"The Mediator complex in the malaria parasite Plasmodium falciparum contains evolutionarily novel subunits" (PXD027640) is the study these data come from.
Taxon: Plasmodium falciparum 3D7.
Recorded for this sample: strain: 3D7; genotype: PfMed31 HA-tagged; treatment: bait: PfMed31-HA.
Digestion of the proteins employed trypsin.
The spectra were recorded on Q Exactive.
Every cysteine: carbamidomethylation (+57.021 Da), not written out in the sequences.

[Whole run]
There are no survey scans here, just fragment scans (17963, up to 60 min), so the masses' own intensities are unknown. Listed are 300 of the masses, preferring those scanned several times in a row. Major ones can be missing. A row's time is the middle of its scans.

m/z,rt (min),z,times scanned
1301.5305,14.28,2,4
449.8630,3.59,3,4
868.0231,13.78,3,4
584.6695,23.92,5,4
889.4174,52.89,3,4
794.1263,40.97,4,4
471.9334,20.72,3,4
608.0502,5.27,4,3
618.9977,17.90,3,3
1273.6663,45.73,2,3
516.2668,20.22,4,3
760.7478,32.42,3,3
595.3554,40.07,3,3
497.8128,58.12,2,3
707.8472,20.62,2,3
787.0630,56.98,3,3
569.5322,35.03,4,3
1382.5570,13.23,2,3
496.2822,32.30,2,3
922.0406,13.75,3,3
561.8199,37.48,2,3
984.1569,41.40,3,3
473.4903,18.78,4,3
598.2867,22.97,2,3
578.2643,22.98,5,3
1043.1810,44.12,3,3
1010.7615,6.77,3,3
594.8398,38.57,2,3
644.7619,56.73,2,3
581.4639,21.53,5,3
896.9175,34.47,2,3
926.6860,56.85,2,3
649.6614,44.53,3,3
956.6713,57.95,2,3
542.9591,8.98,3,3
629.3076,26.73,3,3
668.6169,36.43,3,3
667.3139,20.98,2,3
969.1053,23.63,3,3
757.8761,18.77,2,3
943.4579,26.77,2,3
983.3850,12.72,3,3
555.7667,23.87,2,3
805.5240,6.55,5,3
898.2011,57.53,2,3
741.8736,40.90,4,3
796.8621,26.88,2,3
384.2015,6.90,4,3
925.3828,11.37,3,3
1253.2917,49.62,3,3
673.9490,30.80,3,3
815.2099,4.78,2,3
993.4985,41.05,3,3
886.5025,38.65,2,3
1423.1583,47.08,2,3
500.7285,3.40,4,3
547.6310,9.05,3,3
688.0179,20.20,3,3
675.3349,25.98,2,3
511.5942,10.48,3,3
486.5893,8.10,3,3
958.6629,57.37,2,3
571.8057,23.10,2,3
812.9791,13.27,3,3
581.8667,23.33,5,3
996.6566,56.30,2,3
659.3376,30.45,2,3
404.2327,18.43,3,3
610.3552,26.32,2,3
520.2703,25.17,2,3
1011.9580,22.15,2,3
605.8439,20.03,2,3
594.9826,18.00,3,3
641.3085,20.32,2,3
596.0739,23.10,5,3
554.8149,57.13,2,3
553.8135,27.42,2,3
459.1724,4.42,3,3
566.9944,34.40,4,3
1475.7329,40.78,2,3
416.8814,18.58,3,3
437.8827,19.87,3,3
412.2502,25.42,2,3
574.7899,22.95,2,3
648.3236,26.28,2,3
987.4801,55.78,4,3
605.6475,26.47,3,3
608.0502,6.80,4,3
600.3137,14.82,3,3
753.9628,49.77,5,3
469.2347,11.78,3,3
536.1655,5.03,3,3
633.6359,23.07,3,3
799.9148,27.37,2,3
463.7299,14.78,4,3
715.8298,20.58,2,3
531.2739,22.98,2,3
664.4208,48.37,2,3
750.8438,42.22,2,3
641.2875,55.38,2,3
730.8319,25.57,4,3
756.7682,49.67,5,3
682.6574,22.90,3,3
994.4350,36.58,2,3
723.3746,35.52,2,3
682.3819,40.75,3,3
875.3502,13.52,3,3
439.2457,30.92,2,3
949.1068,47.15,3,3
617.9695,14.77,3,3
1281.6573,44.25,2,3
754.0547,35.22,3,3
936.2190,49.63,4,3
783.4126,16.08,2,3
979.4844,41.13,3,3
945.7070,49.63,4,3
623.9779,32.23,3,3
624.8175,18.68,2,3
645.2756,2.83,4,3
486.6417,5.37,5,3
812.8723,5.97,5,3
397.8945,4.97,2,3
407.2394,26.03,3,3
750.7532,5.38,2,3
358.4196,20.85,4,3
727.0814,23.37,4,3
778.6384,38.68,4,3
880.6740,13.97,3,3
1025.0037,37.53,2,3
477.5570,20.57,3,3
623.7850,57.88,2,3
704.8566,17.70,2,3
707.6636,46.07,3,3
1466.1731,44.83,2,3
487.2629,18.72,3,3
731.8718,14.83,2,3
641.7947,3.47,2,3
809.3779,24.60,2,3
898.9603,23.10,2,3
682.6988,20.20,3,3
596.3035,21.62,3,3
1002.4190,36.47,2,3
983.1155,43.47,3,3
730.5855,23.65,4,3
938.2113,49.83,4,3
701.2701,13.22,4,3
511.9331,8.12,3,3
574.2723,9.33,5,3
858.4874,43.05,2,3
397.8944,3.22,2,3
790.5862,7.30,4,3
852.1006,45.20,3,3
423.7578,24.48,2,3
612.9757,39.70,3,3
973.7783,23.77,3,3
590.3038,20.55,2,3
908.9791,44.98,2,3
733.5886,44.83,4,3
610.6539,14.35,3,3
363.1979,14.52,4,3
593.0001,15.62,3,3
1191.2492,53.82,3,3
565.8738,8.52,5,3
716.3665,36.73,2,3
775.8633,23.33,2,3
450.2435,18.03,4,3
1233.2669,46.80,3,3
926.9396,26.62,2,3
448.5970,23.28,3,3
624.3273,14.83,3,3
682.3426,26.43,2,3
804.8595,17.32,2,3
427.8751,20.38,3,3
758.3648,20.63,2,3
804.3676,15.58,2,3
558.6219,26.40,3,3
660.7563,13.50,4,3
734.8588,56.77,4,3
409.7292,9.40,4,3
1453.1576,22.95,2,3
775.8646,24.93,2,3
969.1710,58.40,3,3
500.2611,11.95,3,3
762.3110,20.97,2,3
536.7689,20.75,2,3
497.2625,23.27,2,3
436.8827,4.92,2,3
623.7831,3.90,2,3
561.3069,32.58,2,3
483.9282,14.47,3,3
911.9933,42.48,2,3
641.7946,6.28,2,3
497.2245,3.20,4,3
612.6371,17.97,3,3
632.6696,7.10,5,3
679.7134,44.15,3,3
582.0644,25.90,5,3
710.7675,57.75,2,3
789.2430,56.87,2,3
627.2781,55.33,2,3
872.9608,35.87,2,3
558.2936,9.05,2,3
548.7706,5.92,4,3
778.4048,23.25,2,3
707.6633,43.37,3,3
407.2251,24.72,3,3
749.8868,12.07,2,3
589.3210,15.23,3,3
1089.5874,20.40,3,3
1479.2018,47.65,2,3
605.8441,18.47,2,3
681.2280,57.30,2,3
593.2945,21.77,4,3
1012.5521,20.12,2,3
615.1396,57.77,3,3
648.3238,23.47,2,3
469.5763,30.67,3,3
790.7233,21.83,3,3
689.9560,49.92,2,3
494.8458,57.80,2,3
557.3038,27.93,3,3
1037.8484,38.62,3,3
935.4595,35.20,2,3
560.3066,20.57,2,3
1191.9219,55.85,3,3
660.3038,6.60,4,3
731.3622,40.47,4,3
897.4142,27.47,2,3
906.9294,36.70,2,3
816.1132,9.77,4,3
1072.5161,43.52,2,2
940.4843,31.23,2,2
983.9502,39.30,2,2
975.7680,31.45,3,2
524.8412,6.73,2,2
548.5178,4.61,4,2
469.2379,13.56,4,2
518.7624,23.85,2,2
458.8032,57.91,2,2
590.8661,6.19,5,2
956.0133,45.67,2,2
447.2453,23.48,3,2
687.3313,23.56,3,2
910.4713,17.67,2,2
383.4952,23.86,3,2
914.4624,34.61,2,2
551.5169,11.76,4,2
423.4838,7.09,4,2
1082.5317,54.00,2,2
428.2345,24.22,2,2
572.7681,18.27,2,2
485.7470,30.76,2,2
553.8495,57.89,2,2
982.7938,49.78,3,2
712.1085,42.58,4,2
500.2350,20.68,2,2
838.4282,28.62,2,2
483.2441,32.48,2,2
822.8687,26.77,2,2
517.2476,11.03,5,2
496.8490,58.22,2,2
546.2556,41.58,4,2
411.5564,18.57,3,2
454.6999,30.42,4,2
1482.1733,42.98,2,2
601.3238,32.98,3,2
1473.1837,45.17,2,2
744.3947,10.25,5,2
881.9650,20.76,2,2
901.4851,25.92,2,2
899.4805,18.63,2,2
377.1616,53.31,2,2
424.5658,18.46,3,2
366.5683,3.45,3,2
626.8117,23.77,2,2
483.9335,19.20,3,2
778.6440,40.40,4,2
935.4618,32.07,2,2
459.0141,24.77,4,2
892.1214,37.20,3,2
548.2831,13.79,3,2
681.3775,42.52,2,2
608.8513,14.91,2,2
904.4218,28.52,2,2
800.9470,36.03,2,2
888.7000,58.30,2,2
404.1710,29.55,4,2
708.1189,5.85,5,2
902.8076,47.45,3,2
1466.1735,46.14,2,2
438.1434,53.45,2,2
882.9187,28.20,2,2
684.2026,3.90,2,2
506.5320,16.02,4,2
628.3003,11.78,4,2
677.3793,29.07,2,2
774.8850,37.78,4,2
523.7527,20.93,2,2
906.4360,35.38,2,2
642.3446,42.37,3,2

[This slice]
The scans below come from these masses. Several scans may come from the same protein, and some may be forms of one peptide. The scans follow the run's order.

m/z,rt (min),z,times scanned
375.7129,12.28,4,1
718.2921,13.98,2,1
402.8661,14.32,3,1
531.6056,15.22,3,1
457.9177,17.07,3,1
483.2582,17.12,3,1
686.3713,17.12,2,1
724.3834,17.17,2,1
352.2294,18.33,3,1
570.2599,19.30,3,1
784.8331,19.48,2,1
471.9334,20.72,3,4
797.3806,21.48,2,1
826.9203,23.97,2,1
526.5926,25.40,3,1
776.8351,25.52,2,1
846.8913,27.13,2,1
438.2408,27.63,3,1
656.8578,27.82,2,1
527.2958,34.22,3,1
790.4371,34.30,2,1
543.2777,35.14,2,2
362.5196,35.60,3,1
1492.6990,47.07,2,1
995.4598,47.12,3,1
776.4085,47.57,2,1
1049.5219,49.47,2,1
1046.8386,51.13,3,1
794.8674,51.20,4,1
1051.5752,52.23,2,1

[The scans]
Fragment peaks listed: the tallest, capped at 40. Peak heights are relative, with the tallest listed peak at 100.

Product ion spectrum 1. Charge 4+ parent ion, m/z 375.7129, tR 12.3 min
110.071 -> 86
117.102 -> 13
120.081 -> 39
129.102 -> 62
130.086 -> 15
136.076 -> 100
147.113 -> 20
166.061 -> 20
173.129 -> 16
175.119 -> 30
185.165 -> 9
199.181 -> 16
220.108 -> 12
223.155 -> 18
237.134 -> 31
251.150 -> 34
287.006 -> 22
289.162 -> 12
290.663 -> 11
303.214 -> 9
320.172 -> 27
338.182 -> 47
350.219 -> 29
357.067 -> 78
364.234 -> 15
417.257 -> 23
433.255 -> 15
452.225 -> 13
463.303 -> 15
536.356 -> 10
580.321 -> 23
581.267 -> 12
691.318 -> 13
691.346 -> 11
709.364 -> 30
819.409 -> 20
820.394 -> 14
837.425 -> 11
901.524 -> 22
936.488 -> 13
Sequence: TVHLIVQEYNRK
Match confidence: secure
Interpreted peaks:
147.113 → y1
303.214 → y2
417.257 → y3
580.321 → y4
290.663 → y4++
709.364 → y5
837.425 → y6
936.488 → y7
338.182 → b3
129.102 → y1-H2O
130.086 → y1-NH3
691.346 → y5-H2O
819.409 → y6-H2O
820.394 → y6-NH3
320.172 → b3-H2O
433.255 → b4-H2O
173.129 → a2
223.155 → int(HL-CO)
237.134 → int(VH)
251.150 → int(HL)
350.219 → int(VHL)
364.234 → int(HLI)
463.303 → int(VHLI)
110.071 → imm. H
136.076 → imm. Y

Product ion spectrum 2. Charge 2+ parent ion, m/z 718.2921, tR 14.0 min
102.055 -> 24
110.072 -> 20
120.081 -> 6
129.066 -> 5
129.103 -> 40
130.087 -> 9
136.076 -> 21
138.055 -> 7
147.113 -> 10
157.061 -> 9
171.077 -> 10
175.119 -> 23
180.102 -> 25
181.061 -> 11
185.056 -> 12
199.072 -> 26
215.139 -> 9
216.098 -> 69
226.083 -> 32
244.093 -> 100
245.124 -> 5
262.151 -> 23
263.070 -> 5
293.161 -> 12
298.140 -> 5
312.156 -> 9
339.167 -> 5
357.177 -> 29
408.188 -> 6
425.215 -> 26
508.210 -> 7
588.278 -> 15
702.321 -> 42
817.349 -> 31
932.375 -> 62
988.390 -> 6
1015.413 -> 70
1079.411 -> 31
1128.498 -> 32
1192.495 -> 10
Sequence: NEIM(ox)DDNYYSR
Match confidence: secure
Interpreted peaks:
175.119 → y1
262.151 → y2
425.215 → y3
588.278 → y4
702.321 → y5
817.349 → y6
932.375 → y7
1079.411 → y8
1192.495 → y9
244.093 → b2
357.177 → b3
245.124 → y2-NH3
408.188 → y3-NH3
1015.413 → y8-CH4SO
1128.498 → y9-CH4SO
226.083 → b2-H2O
339.167 → b3-H2O
216.098 → a2
263.070 → int(M(ox)D)
102.055 → imm. E
136.076 → imm. Y

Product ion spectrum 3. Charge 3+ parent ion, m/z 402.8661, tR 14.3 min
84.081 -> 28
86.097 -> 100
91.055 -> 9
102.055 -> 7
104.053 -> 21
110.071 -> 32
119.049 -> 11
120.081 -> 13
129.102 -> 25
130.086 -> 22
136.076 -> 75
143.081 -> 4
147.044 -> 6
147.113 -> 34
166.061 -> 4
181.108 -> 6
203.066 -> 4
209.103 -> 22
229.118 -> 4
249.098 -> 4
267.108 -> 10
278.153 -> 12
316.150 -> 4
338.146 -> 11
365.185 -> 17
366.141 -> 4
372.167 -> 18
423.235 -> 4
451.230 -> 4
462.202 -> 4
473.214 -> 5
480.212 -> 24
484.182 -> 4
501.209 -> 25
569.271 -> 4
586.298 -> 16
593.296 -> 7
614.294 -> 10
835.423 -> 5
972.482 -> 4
Sequence: YAHEIIDSMK
Match confidence: secure
Interpreted peaks:
147.113 → y1
278.153 → y2
365.185 → y3
480.212 → y4
593.296 → y5
835.423 → y7
972.482 → y8
372.167 → b3
501.209 → b4
614.294 → b5
129.102 → y1-H2O
130.086 → y1-NH3
462.202 → y4-H2O
473.214 → a4
586.298 → a5
181.108 → int(AH-CO)
203.066 → int(DS)
209.103 → int(AH)
229.118 → int(ID)
249.098 → int(HE-H2O)
267.108 → int(HE)
316.150 → int(IDS)
338.146 → int(AHE)
451.230 → int(AHEI)
84.081 → imm. K-NH3
86.097 → imm. L/I
102.055 → imm. E
104.053 → imm. M
110.071 → imm. H
136.076 → imm. Y

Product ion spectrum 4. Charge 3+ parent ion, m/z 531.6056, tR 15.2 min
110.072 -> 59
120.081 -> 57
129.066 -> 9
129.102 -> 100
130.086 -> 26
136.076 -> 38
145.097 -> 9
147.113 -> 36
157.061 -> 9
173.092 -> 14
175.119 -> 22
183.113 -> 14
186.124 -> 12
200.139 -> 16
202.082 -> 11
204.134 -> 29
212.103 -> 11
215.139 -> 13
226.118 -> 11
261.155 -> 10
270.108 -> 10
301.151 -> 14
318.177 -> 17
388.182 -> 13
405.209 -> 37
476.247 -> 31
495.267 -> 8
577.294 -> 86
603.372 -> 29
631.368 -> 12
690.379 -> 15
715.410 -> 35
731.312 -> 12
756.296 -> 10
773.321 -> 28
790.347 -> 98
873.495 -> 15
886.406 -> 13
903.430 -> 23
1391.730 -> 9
Sequence: NSYRPGDIITASNGK
Match confidence: secure
Interpreted peaks:
147.113 → y1
204.134 → y2
318.177 → y3
405.209 → y4
476.247 → y5
577.294 → y6
690.379 → y7
1391.730 → y13
202.082 → b2
790.347 → b7
903.430 → b8
129.102 → y1-H2O
130.086 → y1-NH3
186.124 → y2-H2O
301.151 → y3-NH3
388.182 → y4-NH3
773.321 → b7-NH3
886.406 → b8-NH3
145.097 → int(TA-CO)
173.092 → int(TA)
215.139 → int(IT)
270.108 → int(PGD)
136.076 → imm. Y

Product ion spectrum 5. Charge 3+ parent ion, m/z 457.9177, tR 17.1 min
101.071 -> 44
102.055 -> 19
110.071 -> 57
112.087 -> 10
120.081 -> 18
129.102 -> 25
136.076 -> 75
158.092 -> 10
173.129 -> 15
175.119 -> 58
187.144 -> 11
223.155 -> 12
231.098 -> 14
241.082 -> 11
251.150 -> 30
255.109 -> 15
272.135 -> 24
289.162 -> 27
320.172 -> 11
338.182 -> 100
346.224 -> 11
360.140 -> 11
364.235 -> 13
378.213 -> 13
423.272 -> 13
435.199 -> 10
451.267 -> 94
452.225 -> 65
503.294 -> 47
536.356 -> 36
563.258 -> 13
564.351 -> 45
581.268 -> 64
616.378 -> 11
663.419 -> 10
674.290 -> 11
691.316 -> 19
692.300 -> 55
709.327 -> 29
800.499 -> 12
Relative to scan 1, this peptide measures about 128.09 Da lighter. Recurring here: scan 1's b3. Moved by the same mass: that scan's y2 to 175.119 (y1 here), y3 to 289.162 (y2 here), y4 to 452.225 (y3 here), y5 to 581.268 (y4 here), y6 to 709.327 (y5 here).
Sequence: TVHLIVQEYNR
Match confidence: secure
Interpreted peaks:
175.119 → y1
289.162 → y2
452.225 → y3
581.268 → y4
709.327 → y5
338.182 → b3
451.267 → b4
564.351 → b5
663.419 → b6
158.092 → y1-NH3
272.135 → y2-NH3
435.199 → y3-NH3
563.258 → y4-H2O
691.316 → y5-H2O
692.300 → y5-NH3
320.172 → b3-H2O
173.129 → a2
423.272 → a4
536.356 → a5
223.155 → int(HL-CO)
251.150 → int(HL)
364.235 → int(HLI)
101.071 → imm. Q
102.055 → imm. E
110.071 → imm. H
112.087 → imm. R-NH3
136.076 → imm. Y

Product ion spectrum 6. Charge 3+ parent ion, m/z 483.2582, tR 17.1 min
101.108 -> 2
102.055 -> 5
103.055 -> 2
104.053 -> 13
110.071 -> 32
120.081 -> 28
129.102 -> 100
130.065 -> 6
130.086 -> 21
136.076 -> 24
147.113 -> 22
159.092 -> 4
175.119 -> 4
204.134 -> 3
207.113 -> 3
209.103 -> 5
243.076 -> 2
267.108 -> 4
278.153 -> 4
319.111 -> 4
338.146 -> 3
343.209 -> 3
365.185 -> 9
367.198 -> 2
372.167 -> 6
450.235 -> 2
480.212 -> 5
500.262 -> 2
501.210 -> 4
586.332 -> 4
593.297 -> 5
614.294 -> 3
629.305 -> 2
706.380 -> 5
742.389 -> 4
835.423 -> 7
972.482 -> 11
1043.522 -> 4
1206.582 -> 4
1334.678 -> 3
Relative to scan 3, this peptide measures about 241.18 Da heavier. The peaks in common include that scan's y1, y2, y3, y4, y5, y7 and y8. Moved by the same mass: that scan's b4 to 742.389 (b6 here).
Sequence: IKYAHEIIDSMK
Match confidence: secure
Interpreted peaks:
147.113 → y1
278.153 → y2
365.185 → y3
480.212 → y4
593.297 → y5
706.380 → y6
835.423 → y7
972.482 → y8
1043.522 → y9
1206.582 → y10
1334.678 → y11
742.389 → b6
129.102 → y1-H2O
130.086 → y1-NH3
209.103 → int(AH)
267.108 → int(HE)
338.146 → int(AHE)
372.167 → int(YAH)
500.262 → int(KYAH)
501.210 → int(YAHE)
101.108 → imm. K
102.055 → imm. E
104.053 → imm. M
110.071 → imm. H
136.076 → imm. Y

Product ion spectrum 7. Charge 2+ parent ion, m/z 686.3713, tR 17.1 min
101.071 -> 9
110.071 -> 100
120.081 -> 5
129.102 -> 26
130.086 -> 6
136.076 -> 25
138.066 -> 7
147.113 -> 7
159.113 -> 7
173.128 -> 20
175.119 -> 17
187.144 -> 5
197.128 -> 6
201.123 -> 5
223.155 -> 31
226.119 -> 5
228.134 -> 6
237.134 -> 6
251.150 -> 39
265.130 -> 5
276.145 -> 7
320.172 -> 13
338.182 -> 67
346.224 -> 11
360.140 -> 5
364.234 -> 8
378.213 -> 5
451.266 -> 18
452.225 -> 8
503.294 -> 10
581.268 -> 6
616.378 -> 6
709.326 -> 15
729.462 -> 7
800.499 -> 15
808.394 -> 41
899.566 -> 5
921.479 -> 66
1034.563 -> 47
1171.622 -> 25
Same neutral mass as scan 5, at another charge and at about the same time. The peaks in common include that scan's b3, b4, y1, y3, y4 and y5.
Sequence: TVHLIVQEYNR
Match confidence: secure
Interpreted peaks:
175.119 → y1
452.225 → y3
581.268 → y4
709.326 → y5
808.394 → y6
921.479 → y7
1034.563 → y8
1171.622 → y9
201.123 → b2
338.182 → b3
451.266 → b4
320.172 → b3-H2O
173.128 → a2
223.155 → int(HL-CO)
228.134 → int(VQ)
237.134 → int(VH)
251.150 → int(HL)
364.234 → int(HLI)
101.071 → imm. Q
110.071 → imm. H
136.076 → imm. Y

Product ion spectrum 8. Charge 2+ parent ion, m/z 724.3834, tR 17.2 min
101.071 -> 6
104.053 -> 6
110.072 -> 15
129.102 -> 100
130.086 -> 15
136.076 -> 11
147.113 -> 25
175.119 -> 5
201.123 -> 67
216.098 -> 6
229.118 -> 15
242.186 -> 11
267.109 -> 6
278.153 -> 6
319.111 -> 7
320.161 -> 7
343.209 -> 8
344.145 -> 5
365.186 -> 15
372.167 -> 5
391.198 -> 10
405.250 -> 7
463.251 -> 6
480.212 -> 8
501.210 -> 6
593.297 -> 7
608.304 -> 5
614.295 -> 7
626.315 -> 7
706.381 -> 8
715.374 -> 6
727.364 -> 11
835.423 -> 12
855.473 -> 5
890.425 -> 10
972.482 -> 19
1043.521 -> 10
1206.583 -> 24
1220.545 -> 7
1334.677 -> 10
Same neutral mass as scan 6, in a different charge state and at about the same time. Recurring here: that scan's y4, y5, y6, y7, y8, y9, y10 and y11.
Sequence: IKYAHEIIDSMK
Match confidence: secure
Interpreted peaks:
147.113 → y1
278.153 → y2
365.186 → y3
480.212 → y4
593.297 → y5
706.381 → y6
835.423 → y7
972.482 → y8
1043.521 → y9
1206.583 → y10
1334.677 → y11
242.186 → b2
405.250 → b3
855.473 → b7
129.102 → y1-H2O
130.086 → y1-NH3
715.374 → p-H2O++
267.109 → int(HE)
372.167 → int(YAH)
501.210 → int(YAHE)
104.053 → imm. M
110.072 → imm. H
136.076 → imm. Y
Apparently also in the isolation window: DIDSQYTYNTTK, charge 2, m/z 724.83; its peaks: b2 229.118, b3 344.145, y4 463.251, y5 626.315, y6 727.364, y7 890.425, y10 1220.545

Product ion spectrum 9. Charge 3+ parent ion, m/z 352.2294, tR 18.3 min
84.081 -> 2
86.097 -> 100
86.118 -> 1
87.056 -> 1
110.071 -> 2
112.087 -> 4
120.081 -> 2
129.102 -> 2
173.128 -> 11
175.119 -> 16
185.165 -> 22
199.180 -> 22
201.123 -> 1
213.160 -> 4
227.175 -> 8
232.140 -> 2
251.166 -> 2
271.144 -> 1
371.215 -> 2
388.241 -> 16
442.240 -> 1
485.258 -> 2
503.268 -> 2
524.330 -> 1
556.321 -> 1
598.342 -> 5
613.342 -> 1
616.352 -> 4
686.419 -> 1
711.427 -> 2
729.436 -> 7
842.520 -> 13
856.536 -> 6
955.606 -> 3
Sequence: LVLVDALRR
Match confidence: probable
Interpreted peaks:
175.119 → y1
729.436 → y6
842.520 → y7
213.160 → b2
613.342 → y5-NH3
711.427 → y6-H2O
185.165 → a2
86.097 → imm. L/I
112.087 → imm. R-NH3

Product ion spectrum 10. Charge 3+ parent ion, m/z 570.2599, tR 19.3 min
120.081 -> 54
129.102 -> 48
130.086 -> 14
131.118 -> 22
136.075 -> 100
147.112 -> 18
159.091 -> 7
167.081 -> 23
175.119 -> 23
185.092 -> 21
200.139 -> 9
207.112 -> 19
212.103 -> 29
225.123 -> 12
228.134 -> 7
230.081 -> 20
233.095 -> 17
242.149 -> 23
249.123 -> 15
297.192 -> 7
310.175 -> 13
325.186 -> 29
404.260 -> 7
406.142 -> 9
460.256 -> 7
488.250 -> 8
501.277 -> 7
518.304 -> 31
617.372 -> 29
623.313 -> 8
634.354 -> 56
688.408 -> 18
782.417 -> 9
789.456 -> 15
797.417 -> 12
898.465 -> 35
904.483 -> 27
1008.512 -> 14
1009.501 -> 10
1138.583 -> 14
Sequence: EMYM(ox)SFDTAVNTKR
Match confidence: secure
Interpreted peaks:
175.119 → y1
404.260 → y3
518.304 → y4
617.372 → y5
688.408 → y6
789.456 → y7
904.483 → y8
1138.583 → y10
501.277 → y4-NH3
406.142 → b3-H2O
233.095 → a2
120.081 → imm. F
136.075 → imm. Y

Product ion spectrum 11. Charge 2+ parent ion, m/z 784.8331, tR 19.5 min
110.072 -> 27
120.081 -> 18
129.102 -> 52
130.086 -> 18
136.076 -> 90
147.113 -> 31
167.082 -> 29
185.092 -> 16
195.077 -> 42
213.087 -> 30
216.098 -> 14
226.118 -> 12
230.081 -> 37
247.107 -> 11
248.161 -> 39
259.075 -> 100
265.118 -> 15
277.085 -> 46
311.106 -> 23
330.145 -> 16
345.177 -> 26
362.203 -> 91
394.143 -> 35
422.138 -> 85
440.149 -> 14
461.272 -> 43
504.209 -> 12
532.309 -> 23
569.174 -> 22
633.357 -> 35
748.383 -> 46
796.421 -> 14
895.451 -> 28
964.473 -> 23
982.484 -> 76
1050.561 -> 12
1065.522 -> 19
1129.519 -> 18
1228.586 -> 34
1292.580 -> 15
Sequence: EM(ox)YM(ox)SFDTAVNTK
Match confidence: secure
Interpreted peaks:
147.113 → y1
248.161 → y2
362.203 → y3
461.272 → y4
532.309 → y5
633.357 → y6
748.383 → y7
895.451 → y8
982.484 → y9
1129.519 → y10
1292.580 → y11
277.085 → b2
440.149 → b3
129.102 → y1-H2O
130.086 → y1-NH3
345.177 → y3-NH3
964.473 → y9-H2O
1065.522 → y10-CH4SO
1228.586 → y11-CH4SO
213.087 → b2-CH4SO
259.075 → b2-H2O
422.138 → b3-H2O
569.174 → b4-H2O
216.098 → int(NT)
311.106 → int(M(ox)Y)
120.081 → imm. F
136.076 → imm. Y

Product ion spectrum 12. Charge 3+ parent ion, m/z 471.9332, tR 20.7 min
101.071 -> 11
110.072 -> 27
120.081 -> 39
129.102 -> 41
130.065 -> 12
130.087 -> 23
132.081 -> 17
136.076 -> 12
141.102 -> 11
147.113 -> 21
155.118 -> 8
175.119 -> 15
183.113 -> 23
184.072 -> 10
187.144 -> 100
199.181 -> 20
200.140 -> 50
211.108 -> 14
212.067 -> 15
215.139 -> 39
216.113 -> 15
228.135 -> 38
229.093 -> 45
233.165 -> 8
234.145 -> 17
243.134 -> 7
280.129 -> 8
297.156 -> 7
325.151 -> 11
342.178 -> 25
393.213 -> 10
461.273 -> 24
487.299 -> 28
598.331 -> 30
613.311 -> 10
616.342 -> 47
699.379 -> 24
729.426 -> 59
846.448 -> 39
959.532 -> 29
Sequence: INNIIFTHGGISK
Match confidence: secure
Interpreted peaks:
147.113 → y1
234.145 → y2
461.273 → y5
598.331 → y6
699.379 → y7
846.448 → y8
959.532 → y9
228.135 → b2
342.178 → b3
129.102 → y1-H2O
130.087 → y1-NH3
211.108 → b2-NH3
325.151 → b3-NH3
200.140 → a2
229.093 → int(NN)
110.072 → imm. H
120.081 → imm. F

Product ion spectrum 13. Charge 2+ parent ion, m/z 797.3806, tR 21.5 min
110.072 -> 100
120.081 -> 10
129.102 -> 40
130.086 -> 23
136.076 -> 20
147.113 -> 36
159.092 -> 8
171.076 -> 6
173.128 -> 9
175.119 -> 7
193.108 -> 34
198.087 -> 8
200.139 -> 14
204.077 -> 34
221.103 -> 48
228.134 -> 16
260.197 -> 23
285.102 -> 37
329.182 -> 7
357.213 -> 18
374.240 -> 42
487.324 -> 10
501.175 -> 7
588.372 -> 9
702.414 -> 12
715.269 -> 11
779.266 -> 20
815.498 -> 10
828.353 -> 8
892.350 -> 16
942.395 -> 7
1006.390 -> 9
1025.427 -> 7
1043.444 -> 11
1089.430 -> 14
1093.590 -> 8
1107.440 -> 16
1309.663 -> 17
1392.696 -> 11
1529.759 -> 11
Sequence: HM(ox)SEYDINTINLK
Match confidence: secure
Interpreted peaks:
147.113 → y1
260.197 → y2
374.240 → y3
487.324 → y4
588.372 → y5
702.414 → y6
815.498 → y7
1093.590 → y9
1309.663 → y11
285.102 → b2
501.175 → b4
779.266 → b6
892.350 → b7
1006.390 → b8
1107.440 → b9
129.102 → y1-H2O
130.086 → y1-NH3
357.213 → y3-NH3
1392.696 → y12-CH4SO
221.103 → b2-CH4SO
715.269 → b6-CH4SO
828.353 → b7-CH4SO
942.395 → b8-CH4SO
1043.444 → b9-CH4SO
1089.430 → b9-H2O
200.139 → int(IN-CO)
228.134 → int(IN)
329.182 → int(INT)
110.072 → imm. H
136.076 → imm. Y

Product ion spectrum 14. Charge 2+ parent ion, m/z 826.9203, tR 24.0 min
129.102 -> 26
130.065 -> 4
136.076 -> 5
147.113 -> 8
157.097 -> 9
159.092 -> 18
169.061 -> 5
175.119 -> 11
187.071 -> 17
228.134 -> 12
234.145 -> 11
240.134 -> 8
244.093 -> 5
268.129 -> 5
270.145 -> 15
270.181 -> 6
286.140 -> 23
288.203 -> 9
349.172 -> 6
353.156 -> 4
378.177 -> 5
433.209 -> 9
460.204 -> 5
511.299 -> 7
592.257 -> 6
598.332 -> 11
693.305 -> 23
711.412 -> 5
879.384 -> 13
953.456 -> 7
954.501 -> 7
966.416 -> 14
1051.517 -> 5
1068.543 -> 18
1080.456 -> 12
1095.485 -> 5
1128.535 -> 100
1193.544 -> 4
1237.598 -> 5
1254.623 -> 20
Sequence: EGVLWNNEISHQVK
Match confidence: secure
Interpreted peaks:
147.113 → y1
511.299 → y4
598.332 → y5
711.412 → y6
954.501 → y8
1068.543 → y9
1254.623 → y10
187.071 → b2
286.140 → b3
129.102 → y1-H2O
1051.517 → y9-NH3
1237.598 → y10-NH3
169.061 → b2-H2O
268.129 → b3-H2O
270.181 → int(GVL)
353.156 → int(SHQ)
159.092 → imm. W

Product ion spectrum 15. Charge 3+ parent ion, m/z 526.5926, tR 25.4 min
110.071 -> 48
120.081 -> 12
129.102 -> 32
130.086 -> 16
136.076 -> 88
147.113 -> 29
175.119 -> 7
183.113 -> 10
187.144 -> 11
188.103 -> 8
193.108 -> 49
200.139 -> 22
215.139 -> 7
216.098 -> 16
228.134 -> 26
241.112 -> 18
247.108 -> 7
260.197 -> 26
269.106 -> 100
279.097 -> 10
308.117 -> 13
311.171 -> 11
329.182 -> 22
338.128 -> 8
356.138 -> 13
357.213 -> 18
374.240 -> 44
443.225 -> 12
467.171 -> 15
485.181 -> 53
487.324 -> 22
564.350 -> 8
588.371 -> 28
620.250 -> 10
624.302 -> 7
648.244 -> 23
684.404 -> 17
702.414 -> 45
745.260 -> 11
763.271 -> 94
Against scan 13, this peptide measures about 15.99 Da lighter. The peaks in common include that scan's y1, y2, y3, y4, y5 and y6. Moved by the same mass: that scan's b2 to 269.106, b4 to 485.181, b6 to 763.271.
Sequence: HMSEYDINTINLK
Match confidence: secure
Interpreted peaks:
147.113 → y1
260.197 → y2
374.240 → y3
487.324 → y4
588.371 → y5
702.414 → y6
269.106 → b2
356.138 → b3
485.181 → b4
648.244 → b5
763.271 → b6
129.102 → y1-H2O
130.086 → y1-NH3
357.213 → y3-NH3
684.404 → y6-H2O
338.128 → b3-H2O
467.171 → b4-H2O
745.260 → b6-H2O
241.112 → a2
620.250 → a5
187.144 → int(TI-CO)
188.103 → int(NT-CO)
200.139 → int(IN-CO)
215.139 → int(TI)
216.098 → int(NT)
228.134 → int(IN)
279.097 → int(YD)
311.171 → int(INT-H2O)
329.182 → int(INT)
443.225 → int(NTIN)
110.071 → imm. H
136.076 → imm. Y

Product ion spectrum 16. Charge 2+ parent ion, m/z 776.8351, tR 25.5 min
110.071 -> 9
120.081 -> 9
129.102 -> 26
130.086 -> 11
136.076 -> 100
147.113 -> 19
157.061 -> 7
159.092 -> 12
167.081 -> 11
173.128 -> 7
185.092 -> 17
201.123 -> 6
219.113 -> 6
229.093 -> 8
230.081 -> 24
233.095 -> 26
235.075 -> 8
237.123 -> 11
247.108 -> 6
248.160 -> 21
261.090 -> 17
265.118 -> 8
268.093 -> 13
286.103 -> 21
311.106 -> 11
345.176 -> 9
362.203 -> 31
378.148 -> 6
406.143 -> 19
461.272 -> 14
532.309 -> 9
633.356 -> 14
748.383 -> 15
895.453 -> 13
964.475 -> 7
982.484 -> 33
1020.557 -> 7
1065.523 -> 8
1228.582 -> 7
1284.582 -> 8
Compared with scan 11, the neutral mass is about 16.00 Da lighter. Shared peaks include scan 11's y2, y3, y4, y5, y6, y7, y8 and y9. Shifted by that mass: scan 11's b2 to 261.090.
Sequence: EMYM(ox)SFDTAVNTK
Match confidence: secure
Interpreted peaks:
147.113 → y1
248.160 → y2
362.203 → y3
461.272 → y4
532.309 → y5
633.356 → y6
748.383 → y7
895.453 → y8
982.484 → y9
261.090 → b2
129.102 → y1-H2O
130.086 → y1-NH3
345.176 → y3-NH3
964.475 → y9-H2O
1065.523 → y10-CH4SO
1228.582 → y11-CH4SO
406.143 → b3-H2O
233.095 → a2
235.075 → int(M(ox)S)
311.106 → int(YM(ox))
120.081 → imm. F
136.076 → imm. Y

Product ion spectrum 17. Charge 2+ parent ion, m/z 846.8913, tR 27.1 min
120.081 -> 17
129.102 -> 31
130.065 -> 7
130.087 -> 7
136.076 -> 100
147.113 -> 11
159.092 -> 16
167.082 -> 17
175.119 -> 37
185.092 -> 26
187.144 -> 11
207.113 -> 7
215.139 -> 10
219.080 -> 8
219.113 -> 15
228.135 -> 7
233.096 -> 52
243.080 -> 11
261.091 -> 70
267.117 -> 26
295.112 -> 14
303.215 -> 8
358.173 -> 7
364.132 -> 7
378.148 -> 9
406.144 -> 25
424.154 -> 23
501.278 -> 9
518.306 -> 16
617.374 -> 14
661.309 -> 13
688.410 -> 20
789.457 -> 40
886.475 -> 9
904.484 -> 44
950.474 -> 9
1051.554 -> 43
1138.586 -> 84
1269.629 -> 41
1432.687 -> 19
Compared with scan 10, the neutral mass is about 15.99 Da lighter. Recurring here: that scan's y1, y4, y5, y6, y7, y8 and y10.
Sequence: EMYMSFDTAVNTKR
Match confidence: secure
Interpreted peaks:
175.119 → y1
303.215 → y2
518.306 → y4
617.374 → y5
688.410 → y6
789.457 → y7
904.484 → y8
1051.554 → y9
1138.586 → y10
1269.629 → y11
1432.687 → y12
261.091 → b2
424.154 → b3
501.278 → y4-NH3
886.475 → y8-H2O
243.080 → b2-H2O
406.144 → b3-H2O
233.096 → a2
219.080 → int(MS)
267.117 → int(MY-CO)
295.112 → int(MY)
120.081 → imm. F
136.076 → imm. Y

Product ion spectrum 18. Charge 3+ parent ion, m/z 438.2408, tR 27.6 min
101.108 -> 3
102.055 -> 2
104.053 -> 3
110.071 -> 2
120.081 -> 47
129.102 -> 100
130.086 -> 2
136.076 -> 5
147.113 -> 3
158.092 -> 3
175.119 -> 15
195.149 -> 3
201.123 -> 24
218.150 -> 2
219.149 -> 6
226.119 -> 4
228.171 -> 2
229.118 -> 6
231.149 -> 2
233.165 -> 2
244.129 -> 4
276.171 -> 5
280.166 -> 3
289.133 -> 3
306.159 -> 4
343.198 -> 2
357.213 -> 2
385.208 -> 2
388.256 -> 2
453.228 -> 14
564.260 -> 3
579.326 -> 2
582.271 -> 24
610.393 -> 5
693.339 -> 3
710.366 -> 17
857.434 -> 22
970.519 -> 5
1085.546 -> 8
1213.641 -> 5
Sequence: VKDIFKEFMR
Match confidence: secure
Interpreted peaks:
175.119 → y1
306.159 → y2
453.228 → y3
582.271 → y4
710.366 → y5
857.434 → y6
970.519 → y7
1085.546 → y8
1213.641 → y9
228.171 → b2
343.198 → b3
158.092 → y1-NH3
289.133 → y2-NH3
564.260 → y4-H2O
693.339 → y5-NH3
201.123 → int(DI-CO)
229.118 → int(DI)
244.129 → int(KD)
276.171 → int(FK)
357.213 → int(KDI)
101.108 → imm. K
102.055 → imm. E
104.053 → imm. M
120.081 → imm. F

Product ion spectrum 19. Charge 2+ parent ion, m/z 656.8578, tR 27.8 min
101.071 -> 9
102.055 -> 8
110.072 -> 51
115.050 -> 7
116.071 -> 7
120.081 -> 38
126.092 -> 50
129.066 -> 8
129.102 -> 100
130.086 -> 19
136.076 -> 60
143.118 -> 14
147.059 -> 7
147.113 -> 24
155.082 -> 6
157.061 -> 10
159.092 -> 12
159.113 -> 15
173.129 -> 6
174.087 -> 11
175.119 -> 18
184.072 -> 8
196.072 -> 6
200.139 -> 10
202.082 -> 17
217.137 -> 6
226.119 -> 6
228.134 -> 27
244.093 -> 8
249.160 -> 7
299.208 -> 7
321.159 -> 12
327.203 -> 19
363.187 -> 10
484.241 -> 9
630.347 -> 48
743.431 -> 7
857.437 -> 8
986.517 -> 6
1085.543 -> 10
Same neutral mass as scan 18, at another charge and at about the same time. Recurring here: that scan's y1, y6 and y8.
Sequence: VKDIFKEFMR
Match confidence: probable
Interpreted peaks:
175.119 → y1
857.437 → y6
1085.543 → y8
102.055 → imm. E
120.081 → imm. F

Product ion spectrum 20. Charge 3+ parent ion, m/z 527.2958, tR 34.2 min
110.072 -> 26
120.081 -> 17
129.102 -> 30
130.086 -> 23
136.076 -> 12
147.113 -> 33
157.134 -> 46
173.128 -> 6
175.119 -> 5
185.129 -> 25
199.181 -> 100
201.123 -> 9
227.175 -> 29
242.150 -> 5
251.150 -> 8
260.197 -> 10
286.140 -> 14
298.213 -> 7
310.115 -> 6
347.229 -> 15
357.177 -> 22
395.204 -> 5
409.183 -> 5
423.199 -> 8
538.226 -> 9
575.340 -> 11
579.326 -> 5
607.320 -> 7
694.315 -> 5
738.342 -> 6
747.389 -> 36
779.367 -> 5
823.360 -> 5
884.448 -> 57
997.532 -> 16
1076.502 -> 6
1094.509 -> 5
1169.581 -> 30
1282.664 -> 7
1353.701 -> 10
Sequence: IIAIGDIHGDVESLK
Match confidence: secure
Interpreted peaks:
147.113 → y1
260.197 → y2
347.229 → y3
575.340 → y5
747.389 → y7
884.448 → y8
997.532 → y9
1169.581 → y11
1282.664 → y12
1353.701 → y13
227.175 → b2
298.213 → b3
129.102 → y1-H2O
130.086 → y1-NH3
199.181 → a2
157.134 → int(IA-CO)
173.128 → int(SL-CO)
185.129 → int(IA)
201.123 → int(SL)
242.150 → int(AIG)
251.150 → int(IH)
286.140 → int(IGD)
310.115 → int(HGD)
357.177 → int(AIGD)
409.183 → int(HGDV)
423.199 → int(GDIH)
110.072 → imm. H

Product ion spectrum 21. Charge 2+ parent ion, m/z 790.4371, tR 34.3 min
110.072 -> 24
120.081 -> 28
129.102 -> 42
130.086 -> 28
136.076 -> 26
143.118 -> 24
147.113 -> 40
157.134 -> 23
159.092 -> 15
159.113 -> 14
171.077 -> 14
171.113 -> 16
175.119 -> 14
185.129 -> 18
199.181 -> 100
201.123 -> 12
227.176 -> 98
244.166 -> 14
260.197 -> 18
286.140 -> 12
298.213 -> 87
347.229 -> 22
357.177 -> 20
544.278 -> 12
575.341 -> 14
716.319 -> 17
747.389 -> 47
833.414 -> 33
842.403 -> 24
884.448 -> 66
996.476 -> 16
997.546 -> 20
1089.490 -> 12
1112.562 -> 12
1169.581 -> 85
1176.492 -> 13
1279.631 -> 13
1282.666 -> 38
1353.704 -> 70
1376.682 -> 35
Same neutral mass as scan 20, at another charge and at about the same time. The peaks in common include that scan's y2, y3, y5, y7, y8, y11, y12 and y13.
Sequence: IIAIGDIHGDVESLK
Match confidence: secure
Interpreted peaks:
147.113 → y1
260.197 → y2
347.229 → y3
575.341 → y5
747.389 → y7
884.448 → y8
1112.562 → y10
1169.581 → y11
1282.666 → y12
1353.704 → y13
227.176 → b2
298.213 → b3
129.102 → y1-H2O
130.086 → y1-NH3
199.181 → a2
143.118 → int(IG-CO)
157.134 → int(IA-CO)
171.113 → int(IG)
185.129 → int(IA)
201.123 → int(SL)
286.140 → int(IGD)
357.177 → int(AIGD)
110.072 → imm. H

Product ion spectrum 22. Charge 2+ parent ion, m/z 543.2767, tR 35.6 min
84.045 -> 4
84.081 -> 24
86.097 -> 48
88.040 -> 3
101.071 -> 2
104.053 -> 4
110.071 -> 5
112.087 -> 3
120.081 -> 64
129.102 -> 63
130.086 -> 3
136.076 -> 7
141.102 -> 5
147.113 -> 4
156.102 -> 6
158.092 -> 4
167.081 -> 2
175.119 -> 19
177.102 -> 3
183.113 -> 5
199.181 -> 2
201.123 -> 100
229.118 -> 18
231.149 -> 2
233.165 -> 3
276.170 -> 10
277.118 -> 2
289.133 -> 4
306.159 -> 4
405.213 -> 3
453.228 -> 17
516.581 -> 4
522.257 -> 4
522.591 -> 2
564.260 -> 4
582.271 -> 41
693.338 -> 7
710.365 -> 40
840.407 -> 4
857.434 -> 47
Relative to scan 18, the neutral mass is about 227.16 Da lighter. Shared peaks include that scan's y1, y2, y3, y4, y5 and y6.
Sequence: DIFKEFMR
Match confidence: secure
Interpreted peaks:
175.119 → y1
306.159 → y2
453.228 → y3
582.271 → y4
710.365 → y5
857.434 → y6
229.118 → b2
158.092 → y1-NH3
289.133 → y2-NH3
564.260 → y4-H2O
693.338 → y5-NH3
840.407 → y6-NH3
88.040 → a1
201.123 → a2
276.170 → int(FK)
277.118 → int(EF)
405.213 → int(FKE)
84.045 → imm. E-H2O
84.081 → imm. K-NH3
86.097 → imm. L/I
104.053 → imm. M
112.087 → imm. R-NH3
120.081 → imm. F

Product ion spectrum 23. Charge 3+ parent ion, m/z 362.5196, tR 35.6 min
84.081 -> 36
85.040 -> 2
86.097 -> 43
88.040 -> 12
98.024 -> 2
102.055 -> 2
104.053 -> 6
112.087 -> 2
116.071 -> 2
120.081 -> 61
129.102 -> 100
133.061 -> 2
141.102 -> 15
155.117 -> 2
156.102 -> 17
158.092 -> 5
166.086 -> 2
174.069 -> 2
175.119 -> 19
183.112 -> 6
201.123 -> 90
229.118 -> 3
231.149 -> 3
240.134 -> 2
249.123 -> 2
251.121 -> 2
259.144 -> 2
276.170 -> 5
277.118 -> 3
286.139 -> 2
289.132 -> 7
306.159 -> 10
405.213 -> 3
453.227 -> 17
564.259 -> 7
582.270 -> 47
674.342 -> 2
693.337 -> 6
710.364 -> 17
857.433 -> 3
Same neutral mass as scan 22, in a different charge state and at about the same time. Recurring here: scan 22's b2, y1, y2, y3, y4, y5 and y6.
Sequence: DIFKEFMR
Match confidence: secure
Interpreted peaks:
175.119 → y1
306.159 → y2
453.227 → y3
582.270 → y4
710.364 → y5
857.433 → y6
229.118 → b2
158.092 → y1-NH3
289.132 → y2-NH3
564.259 → y4-H2O
693.337 → y5-NH3
88.040 → a1
201.123 → a2
249.123 → int(EF-CO)
276.170 → int(FK)
277.118 → int(EF)
405.213 → int(FKE)
84.081 → imm. K-NH3
86.097 → imm. L/I
102.055 → imm. E
104.053 → imm. M
112.087 → imm. R-NH3
120.081 → imm. F

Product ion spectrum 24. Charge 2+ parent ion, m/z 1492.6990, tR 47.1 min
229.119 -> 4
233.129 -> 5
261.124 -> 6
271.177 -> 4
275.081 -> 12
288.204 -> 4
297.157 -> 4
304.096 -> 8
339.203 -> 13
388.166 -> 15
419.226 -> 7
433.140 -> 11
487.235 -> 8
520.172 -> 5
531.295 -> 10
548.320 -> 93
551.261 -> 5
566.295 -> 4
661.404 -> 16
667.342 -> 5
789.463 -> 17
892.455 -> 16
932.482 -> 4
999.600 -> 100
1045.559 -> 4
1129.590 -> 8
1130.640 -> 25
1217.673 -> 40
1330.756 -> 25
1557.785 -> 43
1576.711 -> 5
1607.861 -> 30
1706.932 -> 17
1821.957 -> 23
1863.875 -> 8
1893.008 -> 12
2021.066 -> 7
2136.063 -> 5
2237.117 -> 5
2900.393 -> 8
Sequence: CE(me)ESNNTDQADVNYLSMPIQIPYLR
Match confidence: probable
Interpreted peaks:
288.204 → y2
548.320 → y4
661.404 → y5
789.463 → y6
999.600 → y8
1130.640 → y9
1217.673 → y10
1330.756 → y11
1607.861 → y13
1706.932 → y14
1821.957 → y15
1893.008 → y16
2021.066 → y17
2237.117 → y19
304.096 → b2
433.140 → b3
520.172 → b4
271.177 → y2-NH3
531.295 → y4-NH3
233.129 → int(PY-CO)
261.124 → int(PY)
339.203 → int(PIQ)

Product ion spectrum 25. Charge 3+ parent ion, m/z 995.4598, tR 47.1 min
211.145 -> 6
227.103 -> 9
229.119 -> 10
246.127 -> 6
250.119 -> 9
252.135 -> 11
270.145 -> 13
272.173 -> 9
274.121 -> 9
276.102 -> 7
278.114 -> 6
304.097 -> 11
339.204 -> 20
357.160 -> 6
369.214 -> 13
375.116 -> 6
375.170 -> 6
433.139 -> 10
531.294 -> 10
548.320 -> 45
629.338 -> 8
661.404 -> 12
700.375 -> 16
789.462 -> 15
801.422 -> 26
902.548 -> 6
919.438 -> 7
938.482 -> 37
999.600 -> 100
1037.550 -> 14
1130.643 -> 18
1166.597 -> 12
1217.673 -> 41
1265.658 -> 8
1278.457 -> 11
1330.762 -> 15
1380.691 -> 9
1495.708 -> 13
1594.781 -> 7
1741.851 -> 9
Sequence: CE(me)ESNNTDQADVNYLSMPIQIPYLR
Match confidence: outside chance
Interpreted peaks:
548.320 → y4
661.404 → y5
789.462 → y6
902.548 → y7
999.600 → y8
1130.643 → y9
1217.673 → y10
1330.762 → y11
304.097 → b2
433.139 → b3
1278.457 → b11
531.294 → y4-NH3
938.482 → y16-NH3++
276.102 → a2
211.145 → int(PI)
250.119 → int(NY-CO)
278.114 → int(NY)
339.204 → int(PIQ)

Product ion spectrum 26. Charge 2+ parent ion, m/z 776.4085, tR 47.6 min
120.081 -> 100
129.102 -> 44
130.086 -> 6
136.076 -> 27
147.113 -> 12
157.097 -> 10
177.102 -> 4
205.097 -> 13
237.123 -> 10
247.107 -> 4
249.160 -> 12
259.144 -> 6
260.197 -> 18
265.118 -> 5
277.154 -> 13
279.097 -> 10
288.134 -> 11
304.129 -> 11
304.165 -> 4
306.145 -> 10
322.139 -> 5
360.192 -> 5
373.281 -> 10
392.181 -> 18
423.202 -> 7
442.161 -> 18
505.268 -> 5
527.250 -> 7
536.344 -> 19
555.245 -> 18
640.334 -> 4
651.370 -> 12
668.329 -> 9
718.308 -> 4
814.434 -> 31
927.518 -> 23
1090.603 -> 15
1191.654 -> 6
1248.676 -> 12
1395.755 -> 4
Sequence: GVFGTYIYDYLLK
Match confidence: secure
Interpreted peaks:
147.113 → y1
260.197 → y2
373.281 → y3
536.344 → y4
651.370 → y5
814.434 → y6
927.518 → y7
157.097 → b2
304.165 → b3
130.086 → y1-NH3
129.102 → a2
177.102 → int(FG-CO)
205.097 → int(FG)
237.123 → int(TY-CO)
247.107 → int(TY-H2O)
249.160 → int(YI-CO)
265.118 → int(TY)
277.154 → int(YI)
279.097 → int(YD)
288.134 → int(FGT-H2O)
304.129 → int(GTY-H2O)
306.145 → int(FGT)
322.139 → int(GTY)
392.181 → int(IYD)
442.161 → int(YDY)
505.268 → int(DYLL)
555.245 → int(YIYD)
120.081 → imm. F
136.076 → imm. Y

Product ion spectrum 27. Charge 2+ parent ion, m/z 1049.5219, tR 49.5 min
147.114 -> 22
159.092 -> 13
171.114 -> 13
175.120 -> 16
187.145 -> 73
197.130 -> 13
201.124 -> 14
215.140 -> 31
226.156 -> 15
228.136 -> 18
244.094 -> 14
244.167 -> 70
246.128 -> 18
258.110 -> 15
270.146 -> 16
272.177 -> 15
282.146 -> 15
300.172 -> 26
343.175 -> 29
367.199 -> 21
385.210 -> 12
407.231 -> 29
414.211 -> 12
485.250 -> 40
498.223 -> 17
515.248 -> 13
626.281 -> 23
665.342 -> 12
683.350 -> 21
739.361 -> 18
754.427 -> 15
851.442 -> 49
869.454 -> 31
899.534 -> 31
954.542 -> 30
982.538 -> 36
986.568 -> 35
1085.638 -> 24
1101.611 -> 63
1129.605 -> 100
Sequence: unidentified

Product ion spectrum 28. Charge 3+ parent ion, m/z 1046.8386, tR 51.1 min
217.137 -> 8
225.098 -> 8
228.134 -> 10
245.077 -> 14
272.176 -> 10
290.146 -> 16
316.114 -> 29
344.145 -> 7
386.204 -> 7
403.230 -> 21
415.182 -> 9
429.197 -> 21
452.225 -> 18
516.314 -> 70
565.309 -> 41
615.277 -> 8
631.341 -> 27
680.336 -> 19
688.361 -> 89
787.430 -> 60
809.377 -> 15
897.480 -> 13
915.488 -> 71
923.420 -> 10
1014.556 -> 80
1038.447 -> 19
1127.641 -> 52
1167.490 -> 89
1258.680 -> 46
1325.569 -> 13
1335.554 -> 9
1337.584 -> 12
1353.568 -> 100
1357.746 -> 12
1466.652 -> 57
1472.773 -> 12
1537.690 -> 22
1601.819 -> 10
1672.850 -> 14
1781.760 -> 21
Sequence: HSNLIDENDEWIAEDVMLVQVGDILDR
Match confidence: secure
Interpreted peaks:
290.146 → y2
403.230 → y3
516.314 → y4
631.341 → y5
688.361 → y6
787.430 → y7
915.488 → y8
1014.556 → y9
1127.641 → y10
1258.680 → y11
1357.746 → y12
1472.773 → y13
1601.819 → y14
1672.850 → y15
225.098 → b2
452.225 → b4
565.309 → b5
680.336 → b6
809.377 → b7
923.420 → b8
1038.447 → b9
1167.490 → b10
1353.568 → b11
1466.652 → b12
1537.690 → b13
1781.760 → b15
386.204 → y3-NH3
897.480 → y8-H2O
1335.554 → b11-H2O
1325.569 → a11
228.134 → int(NL)
245.077 → int(DE)
316.114 → int(AED)
344.145 → int(EDV)
415.182 → int(AEDV)
429.197 → int(IAED)

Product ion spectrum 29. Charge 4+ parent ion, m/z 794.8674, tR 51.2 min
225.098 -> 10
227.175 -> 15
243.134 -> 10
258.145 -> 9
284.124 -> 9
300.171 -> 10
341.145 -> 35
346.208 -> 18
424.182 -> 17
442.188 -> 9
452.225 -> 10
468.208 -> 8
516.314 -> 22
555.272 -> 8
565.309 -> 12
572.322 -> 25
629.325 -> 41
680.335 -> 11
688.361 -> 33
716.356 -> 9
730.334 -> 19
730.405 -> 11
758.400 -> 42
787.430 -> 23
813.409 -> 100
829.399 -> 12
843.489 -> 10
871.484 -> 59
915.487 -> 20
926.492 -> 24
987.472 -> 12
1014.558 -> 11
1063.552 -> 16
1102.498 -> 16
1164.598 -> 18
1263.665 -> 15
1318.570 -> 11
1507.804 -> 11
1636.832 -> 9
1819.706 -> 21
Sequence: HSNLIDENDEWIAEDVMLVQVGDILDR with a calcium ion in place of two protons (+37.947 Da); the site is not settled
Match confidence: uncertain
Interpreted peaks:
516.314 → y4
688.361 → y6
787.430 → y7
915.487 → y8
1014.558 → y9
225.098 → b2
452.225 → b4
565.309 → b5
680.335 → b6
1819.706 → b15

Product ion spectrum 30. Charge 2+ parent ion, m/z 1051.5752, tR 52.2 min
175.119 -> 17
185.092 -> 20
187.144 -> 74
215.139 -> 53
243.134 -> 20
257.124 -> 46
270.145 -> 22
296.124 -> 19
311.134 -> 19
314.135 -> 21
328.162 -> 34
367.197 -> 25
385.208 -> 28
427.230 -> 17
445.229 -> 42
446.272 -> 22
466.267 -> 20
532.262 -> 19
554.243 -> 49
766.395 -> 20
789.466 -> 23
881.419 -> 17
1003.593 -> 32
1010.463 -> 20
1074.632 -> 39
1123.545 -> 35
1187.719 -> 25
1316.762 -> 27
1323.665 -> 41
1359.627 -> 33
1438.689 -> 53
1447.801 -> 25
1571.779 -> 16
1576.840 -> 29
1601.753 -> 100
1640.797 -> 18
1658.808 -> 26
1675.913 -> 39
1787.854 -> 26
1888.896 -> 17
Sequence: ANAAVVEMELATLMVIGTLR
Match confidence: secure
Interpreted peaks:
175.119 → y1
446.272 → y4
789.466 → y7
1003.593 → y9
1074.632 → y10
1187.719 → y11
1316.762 → y12
1447.801 → y13
1576.840 → y14
1675.913 → y15
257.124 → b3
328.162 → b4
427.230 → b5
311.134 → b4-NH3

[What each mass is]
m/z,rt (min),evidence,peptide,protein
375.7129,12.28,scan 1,TVHLIVQEYNRK,"Shewanella-like protein phosphatase 1, putative (Q8IKE5)"
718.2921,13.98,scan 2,NEIM(ox)DDNYYSR,Plasmodium RESA N-terminal domain-containing protein (C0H4Z7)
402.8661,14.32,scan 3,YAHEIIDSMK,Plasmodium RESA N-terminal domain-containing protein (C0H4Z7)
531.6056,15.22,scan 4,NSYRPGDIITASNGK,LAP
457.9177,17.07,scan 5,TVHLIVQEYNR,"Shewanella-like protein phosphatase 1, putative (Q8IKE5)"
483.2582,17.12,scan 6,IKYAHEIIDSMK,Plasmodium RESA N-terminal domain-containing protein (C0H4Z7)
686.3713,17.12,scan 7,TVHLIVQEYNR,"Shewanella-like protein phosphatase 1, putative (Q8IKE5)"
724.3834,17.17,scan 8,IKYAHEIIDSMK,Plasmodium RESA N-terminal domain-containing protein (C0H4Z7)
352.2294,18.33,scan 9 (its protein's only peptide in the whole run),LVLVDALRR,Uncharacterized protein (A0A650D6K1) (rests on one peptide)
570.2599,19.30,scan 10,EMYM(ox)SFDTAVNTKR,Plasmodium RESA N-terminal domain-containing protein (C0H4Z7)
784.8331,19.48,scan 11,EM(ox)YM(ox)SFDTAVNTK,Plasmodium RESA N-terminal domain-containing protein (C0H4Z7)
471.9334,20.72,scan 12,INNIIFTHGGISK,"Shewanella-like protein phosphatase 1, putative (Q8IKE5)"
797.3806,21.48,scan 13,HM(ox)SEYDINTINLK,"Shewanella-like protein phosphatase 1, putative (Q8IKE5)"
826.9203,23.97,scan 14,EGVLWNNEISHQVK,"Shewanella-like protein phosphatase 1, putative (Q8IKE5)"
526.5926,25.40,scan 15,HMSEYDINTINLK,"Shewanella-like protein phosphatase 1, putative (Q8IKE5)"
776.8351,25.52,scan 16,EMYM(ox)SFDTAVNTK,Plasmodium RESA N-terminal domain-containing protein (C0H4Z7)
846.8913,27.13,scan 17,EMYMSFDTAVNTKR,Plasmodium RESA N-terminal domain-containing protein (C0H4Z7)
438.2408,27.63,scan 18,VKDIFKEFMR,Plasmodium RESA N-terminal domain-containing protein (C0H4Z7)
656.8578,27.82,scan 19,VKDIFKEFMR,Plasmodium RESA N-terminal domain-containing protein (C0H4Z7)
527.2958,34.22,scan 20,IIAIGDIHGDVESLK,"Shewanella-like protein phosphatase 1, putative (Q8IKE5)"
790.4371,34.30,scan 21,IIAIGDIHGDVESLK,"Shewanella-like protein phosphatase 1, putative (Q8IKE5)"
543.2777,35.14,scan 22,DIFKEFMR,Plasmodium RESA N-terminal domain-containing protein (C0H4Z7)
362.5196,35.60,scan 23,DIFKEFMR,Plasmodium RESA N-terminal domain-containing protein (C0H4Z7)
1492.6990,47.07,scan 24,CE(me)ESNNTDQADVNYLSMPIQIPYLR,Plasmodium RESA N-terminal domain-containing protein (C0H4Z7)
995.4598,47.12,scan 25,CE(me)ESNNTDQADVNYLSMPIQIPYLR (only a guess),"Plasmodium RESA N-terminal domain-containing protein (C0H4Z7), if the peptide is right"
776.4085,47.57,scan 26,GVFGTYIYDYLLK,"Shewanella-like protein phosphatase 1, putative (Q8IKE5)"
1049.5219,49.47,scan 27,unknown,-
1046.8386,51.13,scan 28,HSNLIDENDEWIAEDVMLVQVGDILDR,"Shewanella-like protein phosphatase 1, putative (Q8IKE5)"
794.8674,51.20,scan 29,"HSNLIDENDEWIAEDVMLVQVGDILDR plus a calcium ion in place of two protons (+37.947 Da), site not determined (only a guess)","Shewanella-like protein phosphatase 1, putative (Q8IKE5), if the peptide is right"
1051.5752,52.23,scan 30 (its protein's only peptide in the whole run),ANAAVVEMELATLMVIGTLR,PNP (rests on one peptide)

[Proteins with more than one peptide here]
- Scans 1, 5, 7, 12, 13, 14, 15, 20, 21, 26 and 28: 8 peptides of Shewanella-like protein phosphatase 1, putative (PF3D7_1469200, Q8IKE5). These scans cover residues 58-72, 77-116, 187-212, 235-248 and 320-331 of its 358 residues. Scan 29 may belong here too.
- Scans 2, 3, 6, 8, 10, 11, 16, 17, 18, 19, 22, 23 and 24: 8 peptides of Plasmodium RESA N-terminal domain-containing protein (PF3D7_0831400, C0H4Z7). These scans cover residues 114-149, 189-200, 205-214 and 267-280 of its 302 residues. Scan 25 may belong here too.